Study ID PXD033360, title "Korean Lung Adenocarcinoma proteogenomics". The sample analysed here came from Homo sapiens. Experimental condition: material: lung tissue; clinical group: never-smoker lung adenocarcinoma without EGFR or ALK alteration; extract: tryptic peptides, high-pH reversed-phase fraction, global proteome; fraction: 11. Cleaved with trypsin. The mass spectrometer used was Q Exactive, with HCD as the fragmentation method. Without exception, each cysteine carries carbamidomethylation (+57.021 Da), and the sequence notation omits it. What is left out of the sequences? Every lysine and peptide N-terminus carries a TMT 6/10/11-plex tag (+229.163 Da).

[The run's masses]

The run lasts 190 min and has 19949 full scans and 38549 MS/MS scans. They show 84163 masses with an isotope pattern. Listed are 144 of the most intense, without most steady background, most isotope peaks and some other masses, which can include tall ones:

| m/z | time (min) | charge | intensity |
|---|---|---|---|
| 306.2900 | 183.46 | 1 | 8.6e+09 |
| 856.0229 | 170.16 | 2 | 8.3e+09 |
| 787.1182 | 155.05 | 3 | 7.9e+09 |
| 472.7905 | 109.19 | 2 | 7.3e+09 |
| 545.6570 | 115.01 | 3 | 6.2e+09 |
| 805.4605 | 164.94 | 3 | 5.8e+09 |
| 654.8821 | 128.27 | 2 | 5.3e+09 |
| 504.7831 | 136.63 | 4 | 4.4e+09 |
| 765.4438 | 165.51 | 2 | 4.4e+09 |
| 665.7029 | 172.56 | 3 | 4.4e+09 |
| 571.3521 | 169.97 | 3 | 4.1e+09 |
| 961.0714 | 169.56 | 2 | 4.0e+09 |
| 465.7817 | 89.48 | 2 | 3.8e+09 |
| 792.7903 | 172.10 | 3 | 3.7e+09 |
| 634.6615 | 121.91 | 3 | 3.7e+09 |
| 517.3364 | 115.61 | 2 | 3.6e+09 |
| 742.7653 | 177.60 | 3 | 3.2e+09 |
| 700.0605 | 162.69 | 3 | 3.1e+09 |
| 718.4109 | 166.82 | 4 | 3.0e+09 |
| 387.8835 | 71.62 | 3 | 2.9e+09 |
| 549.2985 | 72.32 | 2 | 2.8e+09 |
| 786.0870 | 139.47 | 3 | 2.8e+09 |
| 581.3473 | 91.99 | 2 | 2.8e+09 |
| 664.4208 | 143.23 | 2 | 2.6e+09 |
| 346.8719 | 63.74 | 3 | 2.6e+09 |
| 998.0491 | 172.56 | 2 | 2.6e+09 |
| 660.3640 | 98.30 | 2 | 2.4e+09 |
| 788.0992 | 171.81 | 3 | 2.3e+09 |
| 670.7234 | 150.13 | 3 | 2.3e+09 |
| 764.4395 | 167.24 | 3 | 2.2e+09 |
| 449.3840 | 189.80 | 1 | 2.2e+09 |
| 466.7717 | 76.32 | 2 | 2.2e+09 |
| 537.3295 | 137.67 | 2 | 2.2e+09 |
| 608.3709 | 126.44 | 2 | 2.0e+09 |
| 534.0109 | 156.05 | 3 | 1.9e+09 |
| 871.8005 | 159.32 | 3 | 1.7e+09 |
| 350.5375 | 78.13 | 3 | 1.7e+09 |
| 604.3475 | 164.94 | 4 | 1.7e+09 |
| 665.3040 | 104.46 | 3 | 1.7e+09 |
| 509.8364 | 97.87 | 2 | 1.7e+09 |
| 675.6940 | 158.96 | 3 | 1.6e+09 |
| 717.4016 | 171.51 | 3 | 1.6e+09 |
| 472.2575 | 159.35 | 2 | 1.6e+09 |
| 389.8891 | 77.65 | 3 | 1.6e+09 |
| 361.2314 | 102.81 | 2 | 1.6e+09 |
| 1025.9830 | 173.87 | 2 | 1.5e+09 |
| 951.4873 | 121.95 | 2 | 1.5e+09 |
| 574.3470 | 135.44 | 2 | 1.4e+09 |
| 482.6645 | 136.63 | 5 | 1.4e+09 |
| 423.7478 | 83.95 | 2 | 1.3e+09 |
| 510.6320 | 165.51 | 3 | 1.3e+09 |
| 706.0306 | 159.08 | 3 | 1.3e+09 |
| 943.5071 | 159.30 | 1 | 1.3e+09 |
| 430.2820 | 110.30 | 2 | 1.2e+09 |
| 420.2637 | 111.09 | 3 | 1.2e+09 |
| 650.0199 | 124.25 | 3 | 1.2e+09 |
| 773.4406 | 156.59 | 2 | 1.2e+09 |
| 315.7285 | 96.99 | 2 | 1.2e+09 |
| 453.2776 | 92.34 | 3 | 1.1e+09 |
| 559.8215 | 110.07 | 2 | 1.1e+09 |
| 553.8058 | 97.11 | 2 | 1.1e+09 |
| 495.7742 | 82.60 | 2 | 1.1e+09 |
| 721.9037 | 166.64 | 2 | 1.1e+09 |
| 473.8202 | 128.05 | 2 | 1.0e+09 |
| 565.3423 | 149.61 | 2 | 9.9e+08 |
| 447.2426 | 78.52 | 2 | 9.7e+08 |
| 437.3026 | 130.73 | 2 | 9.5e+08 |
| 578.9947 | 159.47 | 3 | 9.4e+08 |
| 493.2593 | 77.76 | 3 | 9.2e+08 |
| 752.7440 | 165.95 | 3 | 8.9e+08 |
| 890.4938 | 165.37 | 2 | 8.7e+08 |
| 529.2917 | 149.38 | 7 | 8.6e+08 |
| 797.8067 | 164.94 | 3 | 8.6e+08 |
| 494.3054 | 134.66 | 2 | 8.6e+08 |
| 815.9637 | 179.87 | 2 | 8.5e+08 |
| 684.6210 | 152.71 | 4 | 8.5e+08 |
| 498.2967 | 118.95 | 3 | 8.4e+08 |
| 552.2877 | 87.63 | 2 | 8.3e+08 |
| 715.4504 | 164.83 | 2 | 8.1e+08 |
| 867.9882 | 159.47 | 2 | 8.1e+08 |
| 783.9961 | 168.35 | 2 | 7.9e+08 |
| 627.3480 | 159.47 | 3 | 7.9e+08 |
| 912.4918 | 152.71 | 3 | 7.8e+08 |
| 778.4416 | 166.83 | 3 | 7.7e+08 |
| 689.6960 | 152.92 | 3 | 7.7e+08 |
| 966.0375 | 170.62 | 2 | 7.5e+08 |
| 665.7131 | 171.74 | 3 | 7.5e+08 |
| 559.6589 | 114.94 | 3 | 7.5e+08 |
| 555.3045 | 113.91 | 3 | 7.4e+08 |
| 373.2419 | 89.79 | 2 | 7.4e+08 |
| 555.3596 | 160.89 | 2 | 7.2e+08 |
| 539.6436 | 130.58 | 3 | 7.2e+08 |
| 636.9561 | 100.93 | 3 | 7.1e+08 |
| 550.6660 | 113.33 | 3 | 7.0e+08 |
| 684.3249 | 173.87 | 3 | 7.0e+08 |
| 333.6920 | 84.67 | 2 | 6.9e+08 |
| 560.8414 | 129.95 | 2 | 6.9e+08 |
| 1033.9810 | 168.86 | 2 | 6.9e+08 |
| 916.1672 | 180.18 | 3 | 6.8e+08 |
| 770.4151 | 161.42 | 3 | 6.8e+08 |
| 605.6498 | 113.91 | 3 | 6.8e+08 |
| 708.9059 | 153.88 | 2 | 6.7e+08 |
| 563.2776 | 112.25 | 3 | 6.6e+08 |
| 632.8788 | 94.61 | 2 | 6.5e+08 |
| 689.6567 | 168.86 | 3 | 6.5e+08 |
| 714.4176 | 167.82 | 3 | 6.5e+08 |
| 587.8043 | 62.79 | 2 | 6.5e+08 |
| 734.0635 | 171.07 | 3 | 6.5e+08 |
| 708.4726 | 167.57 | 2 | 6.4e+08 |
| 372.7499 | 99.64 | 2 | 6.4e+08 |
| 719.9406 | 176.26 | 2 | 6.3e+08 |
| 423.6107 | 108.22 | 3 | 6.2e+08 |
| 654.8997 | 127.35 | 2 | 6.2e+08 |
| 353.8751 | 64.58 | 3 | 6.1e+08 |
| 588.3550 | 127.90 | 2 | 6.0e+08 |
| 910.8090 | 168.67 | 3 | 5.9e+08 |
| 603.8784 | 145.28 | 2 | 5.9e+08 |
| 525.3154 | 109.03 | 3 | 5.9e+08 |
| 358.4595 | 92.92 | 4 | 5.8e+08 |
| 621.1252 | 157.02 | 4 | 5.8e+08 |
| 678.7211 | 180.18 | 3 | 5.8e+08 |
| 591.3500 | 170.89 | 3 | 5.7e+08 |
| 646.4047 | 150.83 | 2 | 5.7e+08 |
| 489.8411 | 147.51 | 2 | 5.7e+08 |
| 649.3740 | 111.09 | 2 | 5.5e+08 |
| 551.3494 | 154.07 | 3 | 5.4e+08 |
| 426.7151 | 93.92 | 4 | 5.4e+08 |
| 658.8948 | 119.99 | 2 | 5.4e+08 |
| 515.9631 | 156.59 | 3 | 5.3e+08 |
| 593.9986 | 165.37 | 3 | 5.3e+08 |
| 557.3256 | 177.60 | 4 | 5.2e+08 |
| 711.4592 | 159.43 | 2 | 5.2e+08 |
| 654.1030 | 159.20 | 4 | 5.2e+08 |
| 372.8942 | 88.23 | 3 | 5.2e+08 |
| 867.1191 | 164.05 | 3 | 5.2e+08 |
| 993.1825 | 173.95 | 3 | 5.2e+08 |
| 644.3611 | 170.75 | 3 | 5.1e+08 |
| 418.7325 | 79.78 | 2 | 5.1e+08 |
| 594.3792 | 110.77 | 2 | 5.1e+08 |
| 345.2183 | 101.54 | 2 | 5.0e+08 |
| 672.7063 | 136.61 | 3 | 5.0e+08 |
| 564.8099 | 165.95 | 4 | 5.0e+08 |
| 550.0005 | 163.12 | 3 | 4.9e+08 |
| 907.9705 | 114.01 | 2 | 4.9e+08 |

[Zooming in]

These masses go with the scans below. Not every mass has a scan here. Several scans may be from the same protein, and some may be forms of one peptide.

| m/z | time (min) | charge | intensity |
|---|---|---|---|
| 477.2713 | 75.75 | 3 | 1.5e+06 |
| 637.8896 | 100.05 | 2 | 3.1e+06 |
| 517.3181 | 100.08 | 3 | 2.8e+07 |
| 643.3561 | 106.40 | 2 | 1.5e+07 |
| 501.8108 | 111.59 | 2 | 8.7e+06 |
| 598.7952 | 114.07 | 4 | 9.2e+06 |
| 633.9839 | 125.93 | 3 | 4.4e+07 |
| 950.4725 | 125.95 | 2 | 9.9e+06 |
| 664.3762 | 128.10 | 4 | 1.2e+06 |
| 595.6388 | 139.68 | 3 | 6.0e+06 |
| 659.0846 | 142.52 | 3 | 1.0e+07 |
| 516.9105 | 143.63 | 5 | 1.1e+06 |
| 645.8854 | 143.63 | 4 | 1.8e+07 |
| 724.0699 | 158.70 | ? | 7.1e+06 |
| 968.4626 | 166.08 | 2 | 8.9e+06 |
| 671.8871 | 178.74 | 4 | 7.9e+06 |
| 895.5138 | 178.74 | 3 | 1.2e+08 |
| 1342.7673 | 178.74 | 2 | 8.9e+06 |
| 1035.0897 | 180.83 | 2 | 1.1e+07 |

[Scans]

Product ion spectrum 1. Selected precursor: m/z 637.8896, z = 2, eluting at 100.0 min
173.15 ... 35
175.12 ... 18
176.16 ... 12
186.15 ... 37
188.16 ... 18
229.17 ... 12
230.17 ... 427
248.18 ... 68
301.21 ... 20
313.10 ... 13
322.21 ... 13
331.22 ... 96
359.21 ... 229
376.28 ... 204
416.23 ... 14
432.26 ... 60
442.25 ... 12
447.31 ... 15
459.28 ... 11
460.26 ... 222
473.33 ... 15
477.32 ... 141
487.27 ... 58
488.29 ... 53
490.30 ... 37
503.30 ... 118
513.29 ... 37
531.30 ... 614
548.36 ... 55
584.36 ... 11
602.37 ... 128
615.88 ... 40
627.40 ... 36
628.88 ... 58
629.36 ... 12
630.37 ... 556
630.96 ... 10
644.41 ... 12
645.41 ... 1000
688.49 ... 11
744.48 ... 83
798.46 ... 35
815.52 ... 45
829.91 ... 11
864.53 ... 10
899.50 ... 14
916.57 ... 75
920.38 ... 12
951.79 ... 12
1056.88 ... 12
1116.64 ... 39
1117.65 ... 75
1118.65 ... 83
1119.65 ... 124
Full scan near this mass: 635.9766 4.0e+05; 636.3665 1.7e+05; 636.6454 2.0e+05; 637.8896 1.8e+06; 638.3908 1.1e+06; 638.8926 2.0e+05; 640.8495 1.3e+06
Assignment: ETAVPATK, 0.99
Identified fragments: 230.17 (intact tag); 331.22 (a1); 359.21 (b1); 376.28 (y1); 432.26 (a2); 442.25 (b2-H2O); 460.26 (b2); 477.32 (y2); 503.30 (a3); 513.29 (b3-H2O); 531.30 (b3); 548.36 (y3); 602.37 (a4); 627.40 (y4-H2O); 628.88 (parent-H2O++); 630.37 (b4); 645.41 (y4); 744.48 (y5); 798.46 (b6); 815.52 (y6); 899.50 (b7); 916.57 (y7)

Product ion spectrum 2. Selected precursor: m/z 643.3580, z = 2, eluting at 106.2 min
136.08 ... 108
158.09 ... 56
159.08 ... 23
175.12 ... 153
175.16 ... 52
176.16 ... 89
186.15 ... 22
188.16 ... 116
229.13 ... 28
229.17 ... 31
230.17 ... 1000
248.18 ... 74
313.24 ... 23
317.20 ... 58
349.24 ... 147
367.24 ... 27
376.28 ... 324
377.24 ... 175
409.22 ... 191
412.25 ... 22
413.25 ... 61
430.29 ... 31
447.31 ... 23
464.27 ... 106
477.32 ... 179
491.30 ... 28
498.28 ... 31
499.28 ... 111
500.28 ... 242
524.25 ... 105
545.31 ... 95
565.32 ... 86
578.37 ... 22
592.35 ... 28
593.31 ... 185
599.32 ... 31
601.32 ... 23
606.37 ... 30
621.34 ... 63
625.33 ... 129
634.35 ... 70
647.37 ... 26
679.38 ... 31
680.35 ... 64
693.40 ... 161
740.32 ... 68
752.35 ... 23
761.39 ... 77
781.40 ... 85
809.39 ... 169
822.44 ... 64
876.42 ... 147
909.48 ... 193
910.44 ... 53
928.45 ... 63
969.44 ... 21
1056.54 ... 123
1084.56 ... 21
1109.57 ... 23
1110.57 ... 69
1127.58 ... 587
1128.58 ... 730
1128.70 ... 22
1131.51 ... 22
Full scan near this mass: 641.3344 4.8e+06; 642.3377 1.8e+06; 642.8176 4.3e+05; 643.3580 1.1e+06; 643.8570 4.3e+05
Assignment: FSESETK, 0.99
Identified fragments: 230.17 (intact tag); 349.24 (a1); 376.28 (y1); 377.24 (b1); 464.27 (b2); 477.32 (y2); 565.32 (a3); 593.31 (b3); 606.37 (y3); 634.35 (parent-H2O++); 680.35 (b4); 693.40 (y4); 781.40 (a5); 809.39 (b5); 822.44 (y5); 909.48 (y6); 910.44 (b6)

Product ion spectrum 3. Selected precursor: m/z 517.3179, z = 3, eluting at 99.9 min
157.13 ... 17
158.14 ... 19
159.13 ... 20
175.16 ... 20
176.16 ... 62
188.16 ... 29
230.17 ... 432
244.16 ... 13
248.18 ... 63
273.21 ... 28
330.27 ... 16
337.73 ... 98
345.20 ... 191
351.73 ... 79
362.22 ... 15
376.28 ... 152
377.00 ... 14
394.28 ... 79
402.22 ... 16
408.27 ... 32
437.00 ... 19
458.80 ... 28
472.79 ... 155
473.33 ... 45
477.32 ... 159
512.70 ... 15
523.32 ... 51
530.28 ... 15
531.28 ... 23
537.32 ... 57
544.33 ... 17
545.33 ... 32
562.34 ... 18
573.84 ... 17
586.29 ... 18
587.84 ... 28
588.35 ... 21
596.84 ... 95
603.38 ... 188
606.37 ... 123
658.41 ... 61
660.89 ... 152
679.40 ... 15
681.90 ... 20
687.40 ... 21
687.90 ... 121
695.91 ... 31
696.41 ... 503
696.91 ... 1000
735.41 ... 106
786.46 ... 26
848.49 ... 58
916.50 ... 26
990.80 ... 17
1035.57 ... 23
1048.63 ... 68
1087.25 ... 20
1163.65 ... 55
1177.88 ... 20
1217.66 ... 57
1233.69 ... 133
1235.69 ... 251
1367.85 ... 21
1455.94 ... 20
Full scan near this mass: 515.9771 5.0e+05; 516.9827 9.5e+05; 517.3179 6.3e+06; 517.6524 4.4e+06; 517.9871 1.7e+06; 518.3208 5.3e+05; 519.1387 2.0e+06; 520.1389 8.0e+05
Assignment: DKLEETK, 0.99
Identified fragments: 230.17 (intact tag); 345.20 (b1); 351.73 (b2++); 376.28 (y1); 408.27 (b3++); 472.79 (b4++); 477.32 (y2); 537.32 (b5++); 587.84 (b6++); 588.35 (y3-H2O); 603.38 (y6++); 606.37 (y3); 735.41 (y4); 848.49 (y5)

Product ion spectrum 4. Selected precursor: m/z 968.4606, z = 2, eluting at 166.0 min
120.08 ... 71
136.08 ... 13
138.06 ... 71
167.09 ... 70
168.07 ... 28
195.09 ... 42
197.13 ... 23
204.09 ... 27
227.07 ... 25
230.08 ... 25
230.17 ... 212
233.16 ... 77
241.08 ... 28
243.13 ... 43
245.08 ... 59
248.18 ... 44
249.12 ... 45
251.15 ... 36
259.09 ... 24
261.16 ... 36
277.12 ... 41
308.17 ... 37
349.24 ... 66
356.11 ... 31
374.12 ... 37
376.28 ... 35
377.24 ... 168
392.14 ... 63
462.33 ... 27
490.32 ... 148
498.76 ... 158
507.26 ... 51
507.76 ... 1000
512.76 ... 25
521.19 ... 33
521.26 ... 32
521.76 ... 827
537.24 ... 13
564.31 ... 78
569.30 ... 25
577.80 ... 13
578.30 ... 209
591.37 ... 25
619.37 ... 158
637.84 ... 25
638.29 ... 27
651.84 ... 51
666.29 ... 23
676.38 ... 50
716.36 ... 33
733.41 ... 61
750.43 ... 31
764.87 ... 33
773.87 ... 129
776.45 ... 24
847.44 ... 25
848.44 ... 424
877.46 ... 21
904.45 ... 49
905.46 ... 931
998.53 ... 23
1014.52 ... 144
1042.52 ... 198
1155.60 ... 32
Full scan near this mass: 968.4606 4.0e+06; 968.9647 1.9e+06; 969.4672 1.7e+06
Assignment: FIEGGDGHLFEDEEI, 0.99
Identified fragments: 120.08 (F immonium); 167.09 (internal-GH-CO); 195.09 (internal-GH); 227.07 (internal-ED-H2O); 230.08 (internal-GGD); 230.17 (intact tag); 233.16 (internal-LF-CO); 241.08 (internal-EE-H2O); 243.13 (y2-H2O); 245.08 (internal-ED); 249.12 (internal-FE-CO); 251.15 (internal-HL); 259.09 (internal-EE); 261.16 (internal-LF); 277.12 (internal-FE); 308.17 (internal-GHL); 349.24 (a1); 356.11 (internal-EDE-H2O); 374.12 (internal-EDE); 377.24 (b1); 392.14 (internal-FED); 462.33 (a2); 490.32 (b2); 512.76 (b8-H2O++); 521.19 (internal-FEDE); 521.76 (b8++); 569.30 (b9-H2O++); 578.30 (b9++); 591.37 (a3); 619.37 (b3); 651.84 (b10++); 676.38 (b4); 716.36 (b11++); 733.41 (b5); 764.87 (b12-H2O++); 773.87 (b12++); 848.44 (b6); 877.46 (a7); 905.46 (b7); 1014.52 (a8); 1042.52 (b8); 1155.60 (b9)

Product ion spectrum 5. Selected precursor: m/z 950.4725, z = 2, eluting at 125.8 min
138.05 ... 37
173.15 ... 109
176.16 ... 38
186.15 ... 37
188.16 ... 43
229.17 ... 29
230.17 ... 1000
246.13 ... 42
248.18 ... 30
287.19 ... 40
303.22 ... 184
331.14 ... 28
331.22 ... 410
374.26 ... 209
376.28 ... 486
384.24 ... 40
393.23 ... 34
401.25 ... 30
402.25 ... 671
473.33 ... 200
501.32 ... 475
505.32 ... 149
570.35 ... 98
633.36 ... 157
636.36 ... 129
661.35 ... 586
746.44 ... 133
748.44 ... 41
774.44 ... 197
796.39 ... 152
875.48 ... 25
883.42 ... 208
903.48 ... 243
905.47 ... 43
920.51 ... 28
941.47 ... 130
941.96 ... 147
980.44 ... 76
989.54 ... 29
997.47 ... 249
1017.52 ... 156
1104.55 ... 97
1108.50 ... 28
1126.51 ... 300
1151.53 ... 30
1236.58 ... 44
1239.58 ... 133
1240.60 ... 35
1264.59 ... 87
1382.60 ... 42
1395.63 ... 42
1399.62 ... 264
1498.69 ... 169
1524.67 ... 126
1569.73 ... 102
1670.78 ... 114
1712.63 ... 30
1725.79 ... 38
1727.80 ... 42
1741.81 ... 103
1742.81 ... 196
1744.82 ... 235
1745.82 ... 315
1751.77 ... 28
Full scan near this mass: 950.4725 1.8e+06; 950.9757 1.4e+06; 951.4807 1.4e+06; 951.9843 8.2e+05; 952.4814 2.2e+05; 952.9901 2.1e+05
Assignment: TAVCIENSCMEK, 0.99
Identified fragments: 230.17 (intact tag); 303.22 (a1); 331.14 (internal-AVC); 331.22 (b1); 374.26 (a2); 376.28 (y1); 384.24 (b2-H2O); 402.25 (b2); 473.33 (a3); 501.32 (b3); 505.32 (y2); 633.36 (a4); 636.36 (y3); 661.35 (b4); 746.44 (a5); 774.44 (b5); 796.39 (y4); 875.48 (a6); 883.42 (y5); 903.48 (b6); 941.47 (parent-H2O++); 941.96 (parent-NH3++); 980.44 (y6-NH3); 997.47 (y6); 1017.52 (b7); 1104.55 (b8); 1108.50 (y7-H2O); 1126.51 (y7); 1239.58 (y8); 1264.59 (b9); 1382.60 (y9-NH3); 1395.63 (b10); 1399.62 (y9); 1498.69 (y10); 1524.67 (b11); 1569.73 (y11)

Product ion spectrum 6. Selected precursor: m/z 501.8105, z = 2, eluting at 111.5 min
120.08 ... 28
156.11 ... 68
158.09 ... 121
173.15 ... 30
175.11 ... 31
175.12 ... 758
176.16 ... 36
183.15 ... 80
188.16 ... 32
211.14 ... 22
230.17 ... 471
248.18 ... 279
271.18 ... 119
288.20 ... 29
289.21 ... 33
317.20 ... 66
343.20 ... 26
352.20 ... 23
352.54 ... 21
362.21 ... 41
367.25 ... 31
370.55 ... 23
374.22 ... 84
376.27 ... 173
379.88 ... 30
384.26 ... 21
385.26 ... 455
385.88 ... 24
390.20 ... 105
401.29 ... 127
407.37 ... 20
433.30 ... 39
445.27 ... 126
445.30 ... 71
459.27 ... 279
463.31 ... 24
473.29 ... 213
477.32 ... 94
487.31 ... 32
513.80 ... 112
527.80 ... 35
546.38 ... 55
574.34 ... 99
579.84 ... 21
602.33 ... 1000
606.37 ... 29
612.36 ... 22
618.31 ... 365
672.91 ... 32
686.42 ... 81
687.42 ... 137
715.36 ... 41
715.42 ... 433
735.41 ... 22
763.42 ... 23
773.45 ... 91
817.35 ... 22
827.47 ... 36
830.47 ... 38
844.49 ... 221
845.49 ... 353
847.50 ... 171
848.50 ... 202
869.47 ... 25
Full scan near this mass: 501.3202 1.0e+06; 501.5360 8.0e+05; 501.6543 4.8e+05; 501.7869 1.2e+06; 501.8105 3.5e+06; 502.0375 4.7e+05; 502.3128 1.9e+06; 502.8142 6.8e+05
Assignment: SGVEIIR, 0.95
Identified fragments: 158.09 (y1-NH3); 175.12 (y1); 230.17 (intact tag); 271.18 (y2-NH3); 288.20 (y2); 289.21 (a1); 317.20 (b1); 374.22 (b2); 384.26 (y3-NH3); 401.29 (y3); 445.30 (a3); 473.29 (b3); 574.34 (a4); 602.33 (b4); 612.36 (y5-NH3); 686.42 (y6); 687.42 (a5); 715.42 (b5)

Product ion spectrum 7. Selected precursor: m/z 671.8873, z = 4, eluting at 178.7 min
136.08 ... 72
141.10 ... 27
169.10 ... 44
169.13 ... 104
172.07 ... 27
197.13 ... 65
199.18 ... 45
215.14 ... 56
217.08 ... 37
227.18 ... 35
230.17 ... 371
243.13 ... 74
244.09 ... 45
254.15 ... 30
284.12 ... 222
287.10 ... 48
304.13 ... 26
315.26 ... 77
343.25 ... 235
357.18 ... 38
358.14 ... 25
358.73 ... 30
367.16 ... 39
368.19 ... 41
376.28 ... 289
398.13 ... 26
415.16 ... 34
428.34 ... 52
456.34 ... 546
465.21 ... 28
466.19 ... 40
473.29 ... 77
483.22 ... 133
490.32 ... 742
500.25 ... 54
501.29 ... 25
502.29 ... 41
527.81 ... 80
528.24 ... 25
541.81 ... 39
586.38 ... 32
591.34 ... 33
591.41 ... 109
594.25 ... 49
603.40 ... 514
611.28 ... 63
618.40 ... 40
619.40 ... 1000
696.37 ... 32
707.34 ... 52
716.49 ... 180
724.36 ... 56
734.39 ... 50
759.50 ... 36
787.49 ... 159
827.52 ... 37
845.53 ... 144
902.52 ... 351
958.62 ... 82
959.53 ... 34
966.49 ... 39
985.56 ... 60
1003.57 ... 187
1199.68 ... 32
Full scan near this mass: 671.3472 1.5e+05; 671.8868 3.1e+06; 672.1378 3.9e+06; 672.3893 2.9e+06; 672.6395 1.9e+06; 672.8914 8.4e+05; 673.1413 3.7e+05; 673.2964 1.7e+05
Assignment: LLYPADTPVGNDQLLEILNK, 0.99
Identified fragments: 136.08 (Y immonium); 141.10 (internal-PA-CO); 169.10 (internal-PA); 169.13 (internal-PV-CO); 172.07 (internal-GN); 197.13 (internal-PV); 199.18 (internal-LL-CO); 215.14 (internal-LE-CO); 217.08 (internal-DT); 227.18 (internal-LL); 230.17 (intact tag); 243.13 (internal-LE); 244.09 (internal-DQ); 254.15 (internal-PVG); 284.12 (internal-PAD); 287.10 (internal-GND); 315.26 (a1); 343.25 (b1); 357.18 (internal-DQL); 358.14 (internal-NDQ); 368.19 (internal-PVGN); 376.28 (y1); 415.16 (internal-GNDQ); 428.34 (a2); 456.34 (b2); 473.29 (y2-NH3); 483.22 (internal-PVGND); 490.32 (y2); 586.38 (y3-NH3); 591.41 (a3); 603.40 (y3); 611.28 (internal-PVGNDQ); 619.40 (b3); 716.49 (y4); 759.50 (a5); 787.49 (b5); 827.52 (y5-H2O); 845.53 (y5); 902.52 (b6); 958.62 (y6); 985.56 (b7-H2O); 1003.57 (b7)

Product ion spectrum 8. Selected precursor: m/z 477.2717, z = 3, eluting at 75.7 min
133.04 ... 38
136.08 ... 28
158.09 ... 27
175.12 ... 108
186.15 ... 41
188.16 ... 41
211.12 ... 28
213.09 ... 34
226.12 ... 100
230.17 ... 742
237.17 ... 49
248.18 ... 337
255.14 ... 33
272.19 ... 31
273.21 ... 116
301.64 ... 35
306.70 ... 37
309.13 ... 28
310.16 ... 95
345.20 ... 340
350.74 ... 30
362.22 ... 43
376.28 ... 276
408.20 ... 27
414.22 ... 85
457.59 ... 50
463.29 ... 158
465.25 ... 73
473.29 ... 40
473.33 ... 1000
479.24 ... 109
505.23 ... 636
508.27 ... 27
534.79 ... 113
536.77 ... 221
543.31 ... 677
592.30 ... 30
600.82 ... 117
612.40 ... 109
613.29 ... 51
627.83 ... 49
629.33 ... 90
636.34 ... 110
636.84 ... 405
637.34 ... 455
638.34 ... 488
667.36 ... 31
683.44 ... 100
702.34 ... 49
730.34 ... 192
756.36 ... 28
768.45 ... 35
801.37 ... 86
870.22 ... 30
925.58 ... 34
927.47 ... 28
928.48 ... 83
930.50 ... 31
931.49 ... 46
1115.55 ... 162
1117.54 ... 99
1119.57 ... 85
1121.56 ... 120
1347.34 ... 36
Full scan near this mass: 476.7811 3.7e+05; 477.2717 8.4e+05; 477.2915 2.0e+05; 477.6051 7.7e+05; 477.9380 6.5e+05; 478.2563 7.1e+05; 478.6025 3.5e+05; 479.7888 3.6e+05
Assignment: DCPQARPK, 0.99
Identified fragments: 133.04 (C(cam) immonium); 226.12 (internal-PQ); 230.17 (intact tag); 237.17 (y2++); 306.70 (y3-NH3++); 345.20 (b1); 350.74 (y4++); 376.28 (y1); 463.29 (y6++); 473.33 (y2); 479.24 (b6++); 505.23 (b2); 534.79 (y7-NH3++); 543.31 (y7++); 612.40 (y3-NH3); 683.44 (y4-NH3); 702.34 (a4); 730.34 (b4); 801.37 (b5); 925.58 (y6)

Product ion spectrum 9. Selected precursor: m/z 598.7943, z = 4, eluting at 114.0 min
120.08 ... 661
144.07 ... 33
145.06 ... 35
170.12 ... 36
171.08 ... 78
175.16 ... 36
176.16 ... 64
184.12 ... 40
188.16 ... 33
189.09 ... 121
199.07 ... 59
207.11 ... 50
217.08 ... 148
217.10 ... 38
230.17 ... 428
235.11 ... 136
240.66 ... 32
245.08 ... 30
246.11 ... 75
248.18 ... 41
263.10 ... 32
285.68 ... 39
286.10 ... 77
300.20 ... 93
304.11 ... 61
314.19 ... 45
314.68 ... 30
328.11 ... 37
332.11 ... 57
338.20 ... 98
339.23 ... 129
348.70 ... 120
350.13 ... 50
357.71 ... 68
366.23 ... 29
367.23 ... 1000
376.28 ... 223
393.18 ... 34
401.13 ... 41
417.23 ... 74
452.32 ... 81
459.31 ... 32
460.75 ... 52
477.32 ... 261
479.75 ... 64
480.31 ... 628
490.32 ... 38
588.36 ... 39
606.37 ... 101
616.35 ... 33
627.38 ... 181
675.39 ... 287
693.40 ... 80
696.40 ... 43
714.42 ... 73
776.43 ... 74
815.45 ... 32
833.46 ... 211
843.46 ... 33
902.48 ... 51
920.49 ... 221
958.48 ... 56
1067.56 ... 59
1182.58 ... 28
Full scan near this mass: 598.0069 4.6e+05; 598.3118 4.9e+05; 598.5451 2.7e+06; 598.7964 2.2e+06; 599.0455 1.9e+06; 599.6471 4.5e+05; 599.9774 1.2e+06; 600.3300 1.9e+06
Assignment: HIFSEDTSDFSGM[+15.9949]SETK, 0.90
Identified fragments: 120.08 (F immonium); 145.06 (internal-SG); 171.08 (internal-TS-H2O); 184.12 (b1++); 189.09 (internal-TS); 199.07 (internal-SE-H2O); 207.11 (internal-FS-CO); 217.08 (internal-SE); 217.10 (internal-FS-H2O); 230.17 (intact tag); 235.11 (internal-FS); 240.66 (b2++); 245.08 (internal-ED); 263.10 (internal-DF); 286.10 (internal-DTS-H2O); 304.11 (internal-DTS); 314.19 (b3++); 332.11 (internal-SED); 338.20 (y4-H2O++); 339.23 (a1); 348.70 (b4-H2O++); 350.13 (internal-SDF); 357.71 (b4++); 367.23 (b1); 376.28 (y1); 452.32 (a2); 459.31 (y2-H2O); 477.32 (y2); 479.75 (b6++); 480.31 (b2); 588.36 (y3-H2O); 606.37 (y3); 627.38 (b3); 675.39 (y4-H2O); 693.40 (y4); 696.40 (b4-H2O); 714.42 (b4); 776.43 (y5-CH4SO); 833.46 (y6-CH4SO); 843.46 (b5); 920.49 (y7-CH4SO); 958.48 (b6); 1067.56 (y8-CH4SO); 1182.58 (y9-CH4SO)

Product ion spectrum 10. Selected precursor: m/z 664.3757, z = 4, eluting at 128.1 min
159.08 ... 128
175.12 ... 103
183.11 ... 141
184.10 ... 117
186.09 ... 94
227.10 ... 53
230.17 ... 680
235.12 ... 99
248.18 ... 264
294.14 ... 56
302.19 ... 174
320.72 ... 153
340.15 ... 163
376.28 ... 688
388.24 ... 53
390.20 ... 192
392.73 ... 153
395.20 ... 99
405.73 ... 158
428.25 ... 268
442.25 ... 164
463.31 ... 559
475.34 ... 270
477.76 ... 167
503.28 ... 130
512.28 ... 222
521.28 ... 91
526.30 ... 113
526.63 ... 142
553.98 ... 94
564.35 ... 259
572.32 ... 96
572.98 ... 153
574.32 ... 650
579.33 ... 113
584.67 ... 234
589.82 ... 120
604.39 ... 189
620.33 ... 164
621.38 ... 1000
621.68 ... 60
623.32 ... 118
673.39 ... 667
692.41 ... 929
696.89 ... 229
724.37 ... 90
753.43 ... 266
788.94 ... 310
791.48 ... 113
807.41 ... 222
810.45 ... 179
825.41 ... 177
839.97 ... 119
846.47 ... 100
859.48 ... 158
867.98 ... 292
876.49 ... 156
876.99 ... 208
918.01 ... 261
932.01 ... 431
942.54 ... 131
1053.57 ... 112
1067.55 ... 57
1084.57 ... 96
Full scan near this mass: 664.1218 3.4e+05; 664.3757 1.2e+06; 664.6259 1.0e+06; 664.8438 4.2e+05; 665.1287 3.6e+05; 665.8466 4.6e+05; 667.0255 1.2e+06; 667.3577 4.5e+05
Assignment: CLAVHPDRITIATGQVAGTSK as its M+1 isotope, 0.99
Identified fragments: 159.08 (internal-TG); 186.09 (internal-GQ); 230.17 (intact tag); 235.12 (internal-HP); 302.19 (y4-H2O++); 376.28 (y1); 390.20 (b1); 405.73 (b5++); 463.31 (y2); 503.28 (b2); 526.30 (b12+++); 526.63 (b12+++ 13C); 564.35 (y3); 574.32 (b3); 589.82 (b8++); 621.38 (y4); 621.68 (b15+++); 673.39 (b4); 692.41 (y5); 696.89 (b10++); 753.43 (b11++); 788.94 (b12++); 791.48 (y6); 810.45 (b5); 867.98 (b14++); 932.01 (b15++)

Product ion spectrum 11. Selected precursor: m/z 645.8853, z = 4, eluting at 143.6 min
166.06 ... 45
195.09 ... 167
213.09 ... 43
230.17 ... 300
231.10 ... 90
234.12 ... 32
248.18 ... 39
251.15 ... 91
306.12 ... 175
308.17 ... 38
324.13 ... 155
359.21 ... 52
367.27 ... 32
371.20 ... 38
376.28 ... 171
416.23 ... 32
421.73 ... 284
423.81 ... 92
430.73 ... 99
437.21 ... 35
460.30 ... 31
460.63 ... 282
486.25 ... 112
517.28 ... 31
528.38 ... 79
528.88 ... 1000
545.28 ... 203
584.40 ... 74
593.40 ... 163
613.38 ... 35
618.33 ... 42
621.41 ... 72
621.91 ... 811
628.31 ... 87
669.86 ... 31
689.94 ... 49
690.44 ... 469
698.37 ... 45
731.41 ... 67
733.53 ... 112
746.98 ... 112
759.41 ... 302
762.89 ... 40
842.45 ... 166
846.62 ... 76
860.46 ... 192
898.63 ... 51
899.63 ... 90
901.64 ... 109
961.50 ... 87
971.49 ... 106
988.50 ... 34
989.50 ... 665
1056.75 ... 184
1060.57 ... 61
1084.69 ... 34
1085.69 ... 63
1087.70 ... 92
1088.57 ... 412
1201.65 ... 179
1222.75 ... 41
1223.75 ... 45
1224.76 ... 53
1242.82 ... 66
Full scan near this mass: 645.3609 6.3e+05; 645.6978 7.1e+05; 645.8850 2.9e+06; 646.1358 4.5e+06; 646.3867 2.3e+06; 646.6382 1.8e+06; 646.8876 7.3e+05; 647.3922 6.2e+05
Assignment: EGETITEVIHGEPIIKK, 0.99
Identified fragments: 195.09 (internal-HG); 213.09 (internal-ET-H2O); 230.17 (intact tag); 231.10 (internal-ET); 251.15 (internal-IH); 306.12 (internal-HGE-H2O); 308.17 (internal-IHG); 324.13 (internal-HGE); 359.21 (b1); 367.27 (y2++); 376.28 (y1); 416.23 (b2); 423.81 (y3++); 437.21 (internal-IHGE); 460.63 (y8+++); 517.28 (a3); 528.88 (y5++); 545.28 (b3); 584.40 (y6-H2O++); 593.40 (y6++); 621.91 (y7++); 628.31 (b4-H2O); 669.86 (b10++); 690.44 (y8++); 698.37 (b11++); 731.41 (a5); 733.53 (y2); 746.98 (y9++); 759.41 (b5); 762.89 (b12++); 842.45 (b6-H2O); 846.62 (y3); 860.46 (b6); 961.50 (a7); 971.49 (b7-H2O); 989.50 (b7); 1056.75 (y5); 1060.57 (a8); 1088.57 (b8); 1201.65 (b9); 1242.82 (y7)

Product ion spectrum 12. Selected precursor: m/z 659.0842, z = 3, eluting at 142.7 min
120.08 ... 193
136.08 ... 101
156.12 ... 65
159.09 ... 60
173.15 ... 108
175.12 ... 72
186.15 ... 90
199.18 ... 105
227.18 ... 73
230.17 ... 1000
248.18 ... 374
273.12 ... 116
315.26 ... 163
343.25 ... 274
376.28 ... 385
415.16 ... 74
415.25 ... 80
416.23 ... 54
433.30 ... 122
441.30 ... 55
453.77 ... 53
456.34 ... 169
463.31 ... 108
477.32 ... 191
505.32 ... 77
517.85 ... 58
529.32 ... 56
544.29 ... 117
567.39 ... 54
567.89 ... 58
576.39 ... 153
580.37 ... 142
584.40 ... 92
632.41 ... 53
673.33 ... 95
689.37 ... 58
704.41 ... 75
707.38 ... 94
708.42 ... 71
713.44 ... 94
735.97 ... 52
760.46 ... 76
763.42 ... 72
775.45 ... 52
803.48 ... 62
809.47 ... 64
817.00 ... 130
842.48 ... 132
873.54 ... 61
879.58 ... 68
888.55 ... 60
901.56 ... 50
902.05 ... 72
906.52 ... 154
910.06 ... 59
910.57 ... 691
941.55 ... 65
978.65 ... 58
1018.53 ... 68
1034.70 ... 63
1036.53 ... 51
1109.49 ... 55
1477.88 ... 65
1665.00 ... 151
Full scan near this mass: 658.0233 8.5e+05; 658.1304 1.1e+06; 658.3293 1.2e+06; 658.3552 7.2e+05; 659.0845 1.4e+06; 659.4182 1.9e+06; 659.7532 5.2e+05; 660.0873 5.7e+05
Assignment: LLQEEVTKVTK, 0.99
Identified fragments: 230.17 (intact tag); 315.26 (a1); 343.25 (b1); 376.28 (y1); 456.34 (b2); 477.32 (y2); 517.85 (y5++); 567.39 (y6++); 567.89 (y6++ 13C); 576.39 (y3); 584.40 (b3); 713.44 (b4); 760.46 (y9++); 817.00 (y10++); 842.48 (b5); 941.55 (b6); 1034.70 (y5)

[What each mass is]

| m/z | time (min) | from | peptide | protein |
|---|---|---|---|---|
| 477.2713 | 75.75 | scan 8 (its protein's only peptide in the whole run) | DCPQARPK | ZCCHC24 (rests on one peptide) |
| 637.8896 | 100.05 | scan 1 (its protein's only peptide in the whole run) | ETAVPATK | EML1 (rests on one peptide) |
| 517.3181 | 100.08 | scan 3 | DKLEETK | SERPINB5 |
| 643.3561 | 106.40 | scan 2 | FSESETK | SERPINB5 |
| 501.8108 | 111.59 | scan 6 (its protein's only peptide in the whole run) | SGVEIIR | STAMBP (rests on one peptide) |
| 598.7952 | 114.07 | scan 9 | HIFSEDTSDFSGM[+15.9949]SETK | SERPINB5 |
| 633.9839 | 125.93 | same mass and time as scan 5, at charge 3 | TAVCIENSCMEK | POSTN |
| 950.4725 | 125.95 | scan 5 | TAVCIENSCMEK | POSTN |
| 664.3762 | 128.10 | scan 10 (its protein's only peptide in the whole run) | CLAVHPDRITIATGQVAGTSK as its M+1 isotope | EML1 (rests on one peptide) |
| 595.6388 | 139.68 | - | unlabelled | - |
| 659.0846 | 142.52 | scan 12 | LLQEEVTKVTK | POSTN |
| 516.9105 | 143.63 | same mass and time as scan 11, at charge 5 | EGETITEVIHGEPIIKK | POSTN |
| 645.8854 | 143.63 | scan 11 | EGETITEVIHGEPIIKK | POSTN |
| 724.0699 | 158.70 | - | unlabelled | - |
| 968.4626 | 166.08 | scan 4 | FIEGGDGHLFEDEEI | POSTN |
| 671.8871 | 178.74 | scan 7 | LLYPADTPVGNDQLLEILNK | POSTN |
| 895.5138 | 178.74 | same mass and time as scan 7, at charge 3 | LLYPADTPVGNDQLLEILNK | POSTN |
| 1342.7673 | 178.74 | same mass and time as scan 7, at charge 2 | LLYPADTPVGNDQLLEILNK | POSTN |
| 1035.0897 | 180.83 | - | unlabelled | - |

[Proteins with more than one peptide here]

- Scans 1 and 10: 2 peptides of Echinoderm microtubule-associated protein-like 1 (EML1, O00423). These scans cover residues 120-127 and 276-296 of its 815 residues.
- Scans 2, 3 and 9: 3 peptides of Serpin B5 (SERPINB5, P36952). These scans cover residues 123-129, 175-181 and 295-311 of its 375 residues.
- Scans 4, 5, 7, 11 and 12: 5 peptides of Periostin (POSTN, Q15063). These scans cover residues 464-475, 627-646, 716-732 and 779-804 of its 836 residues.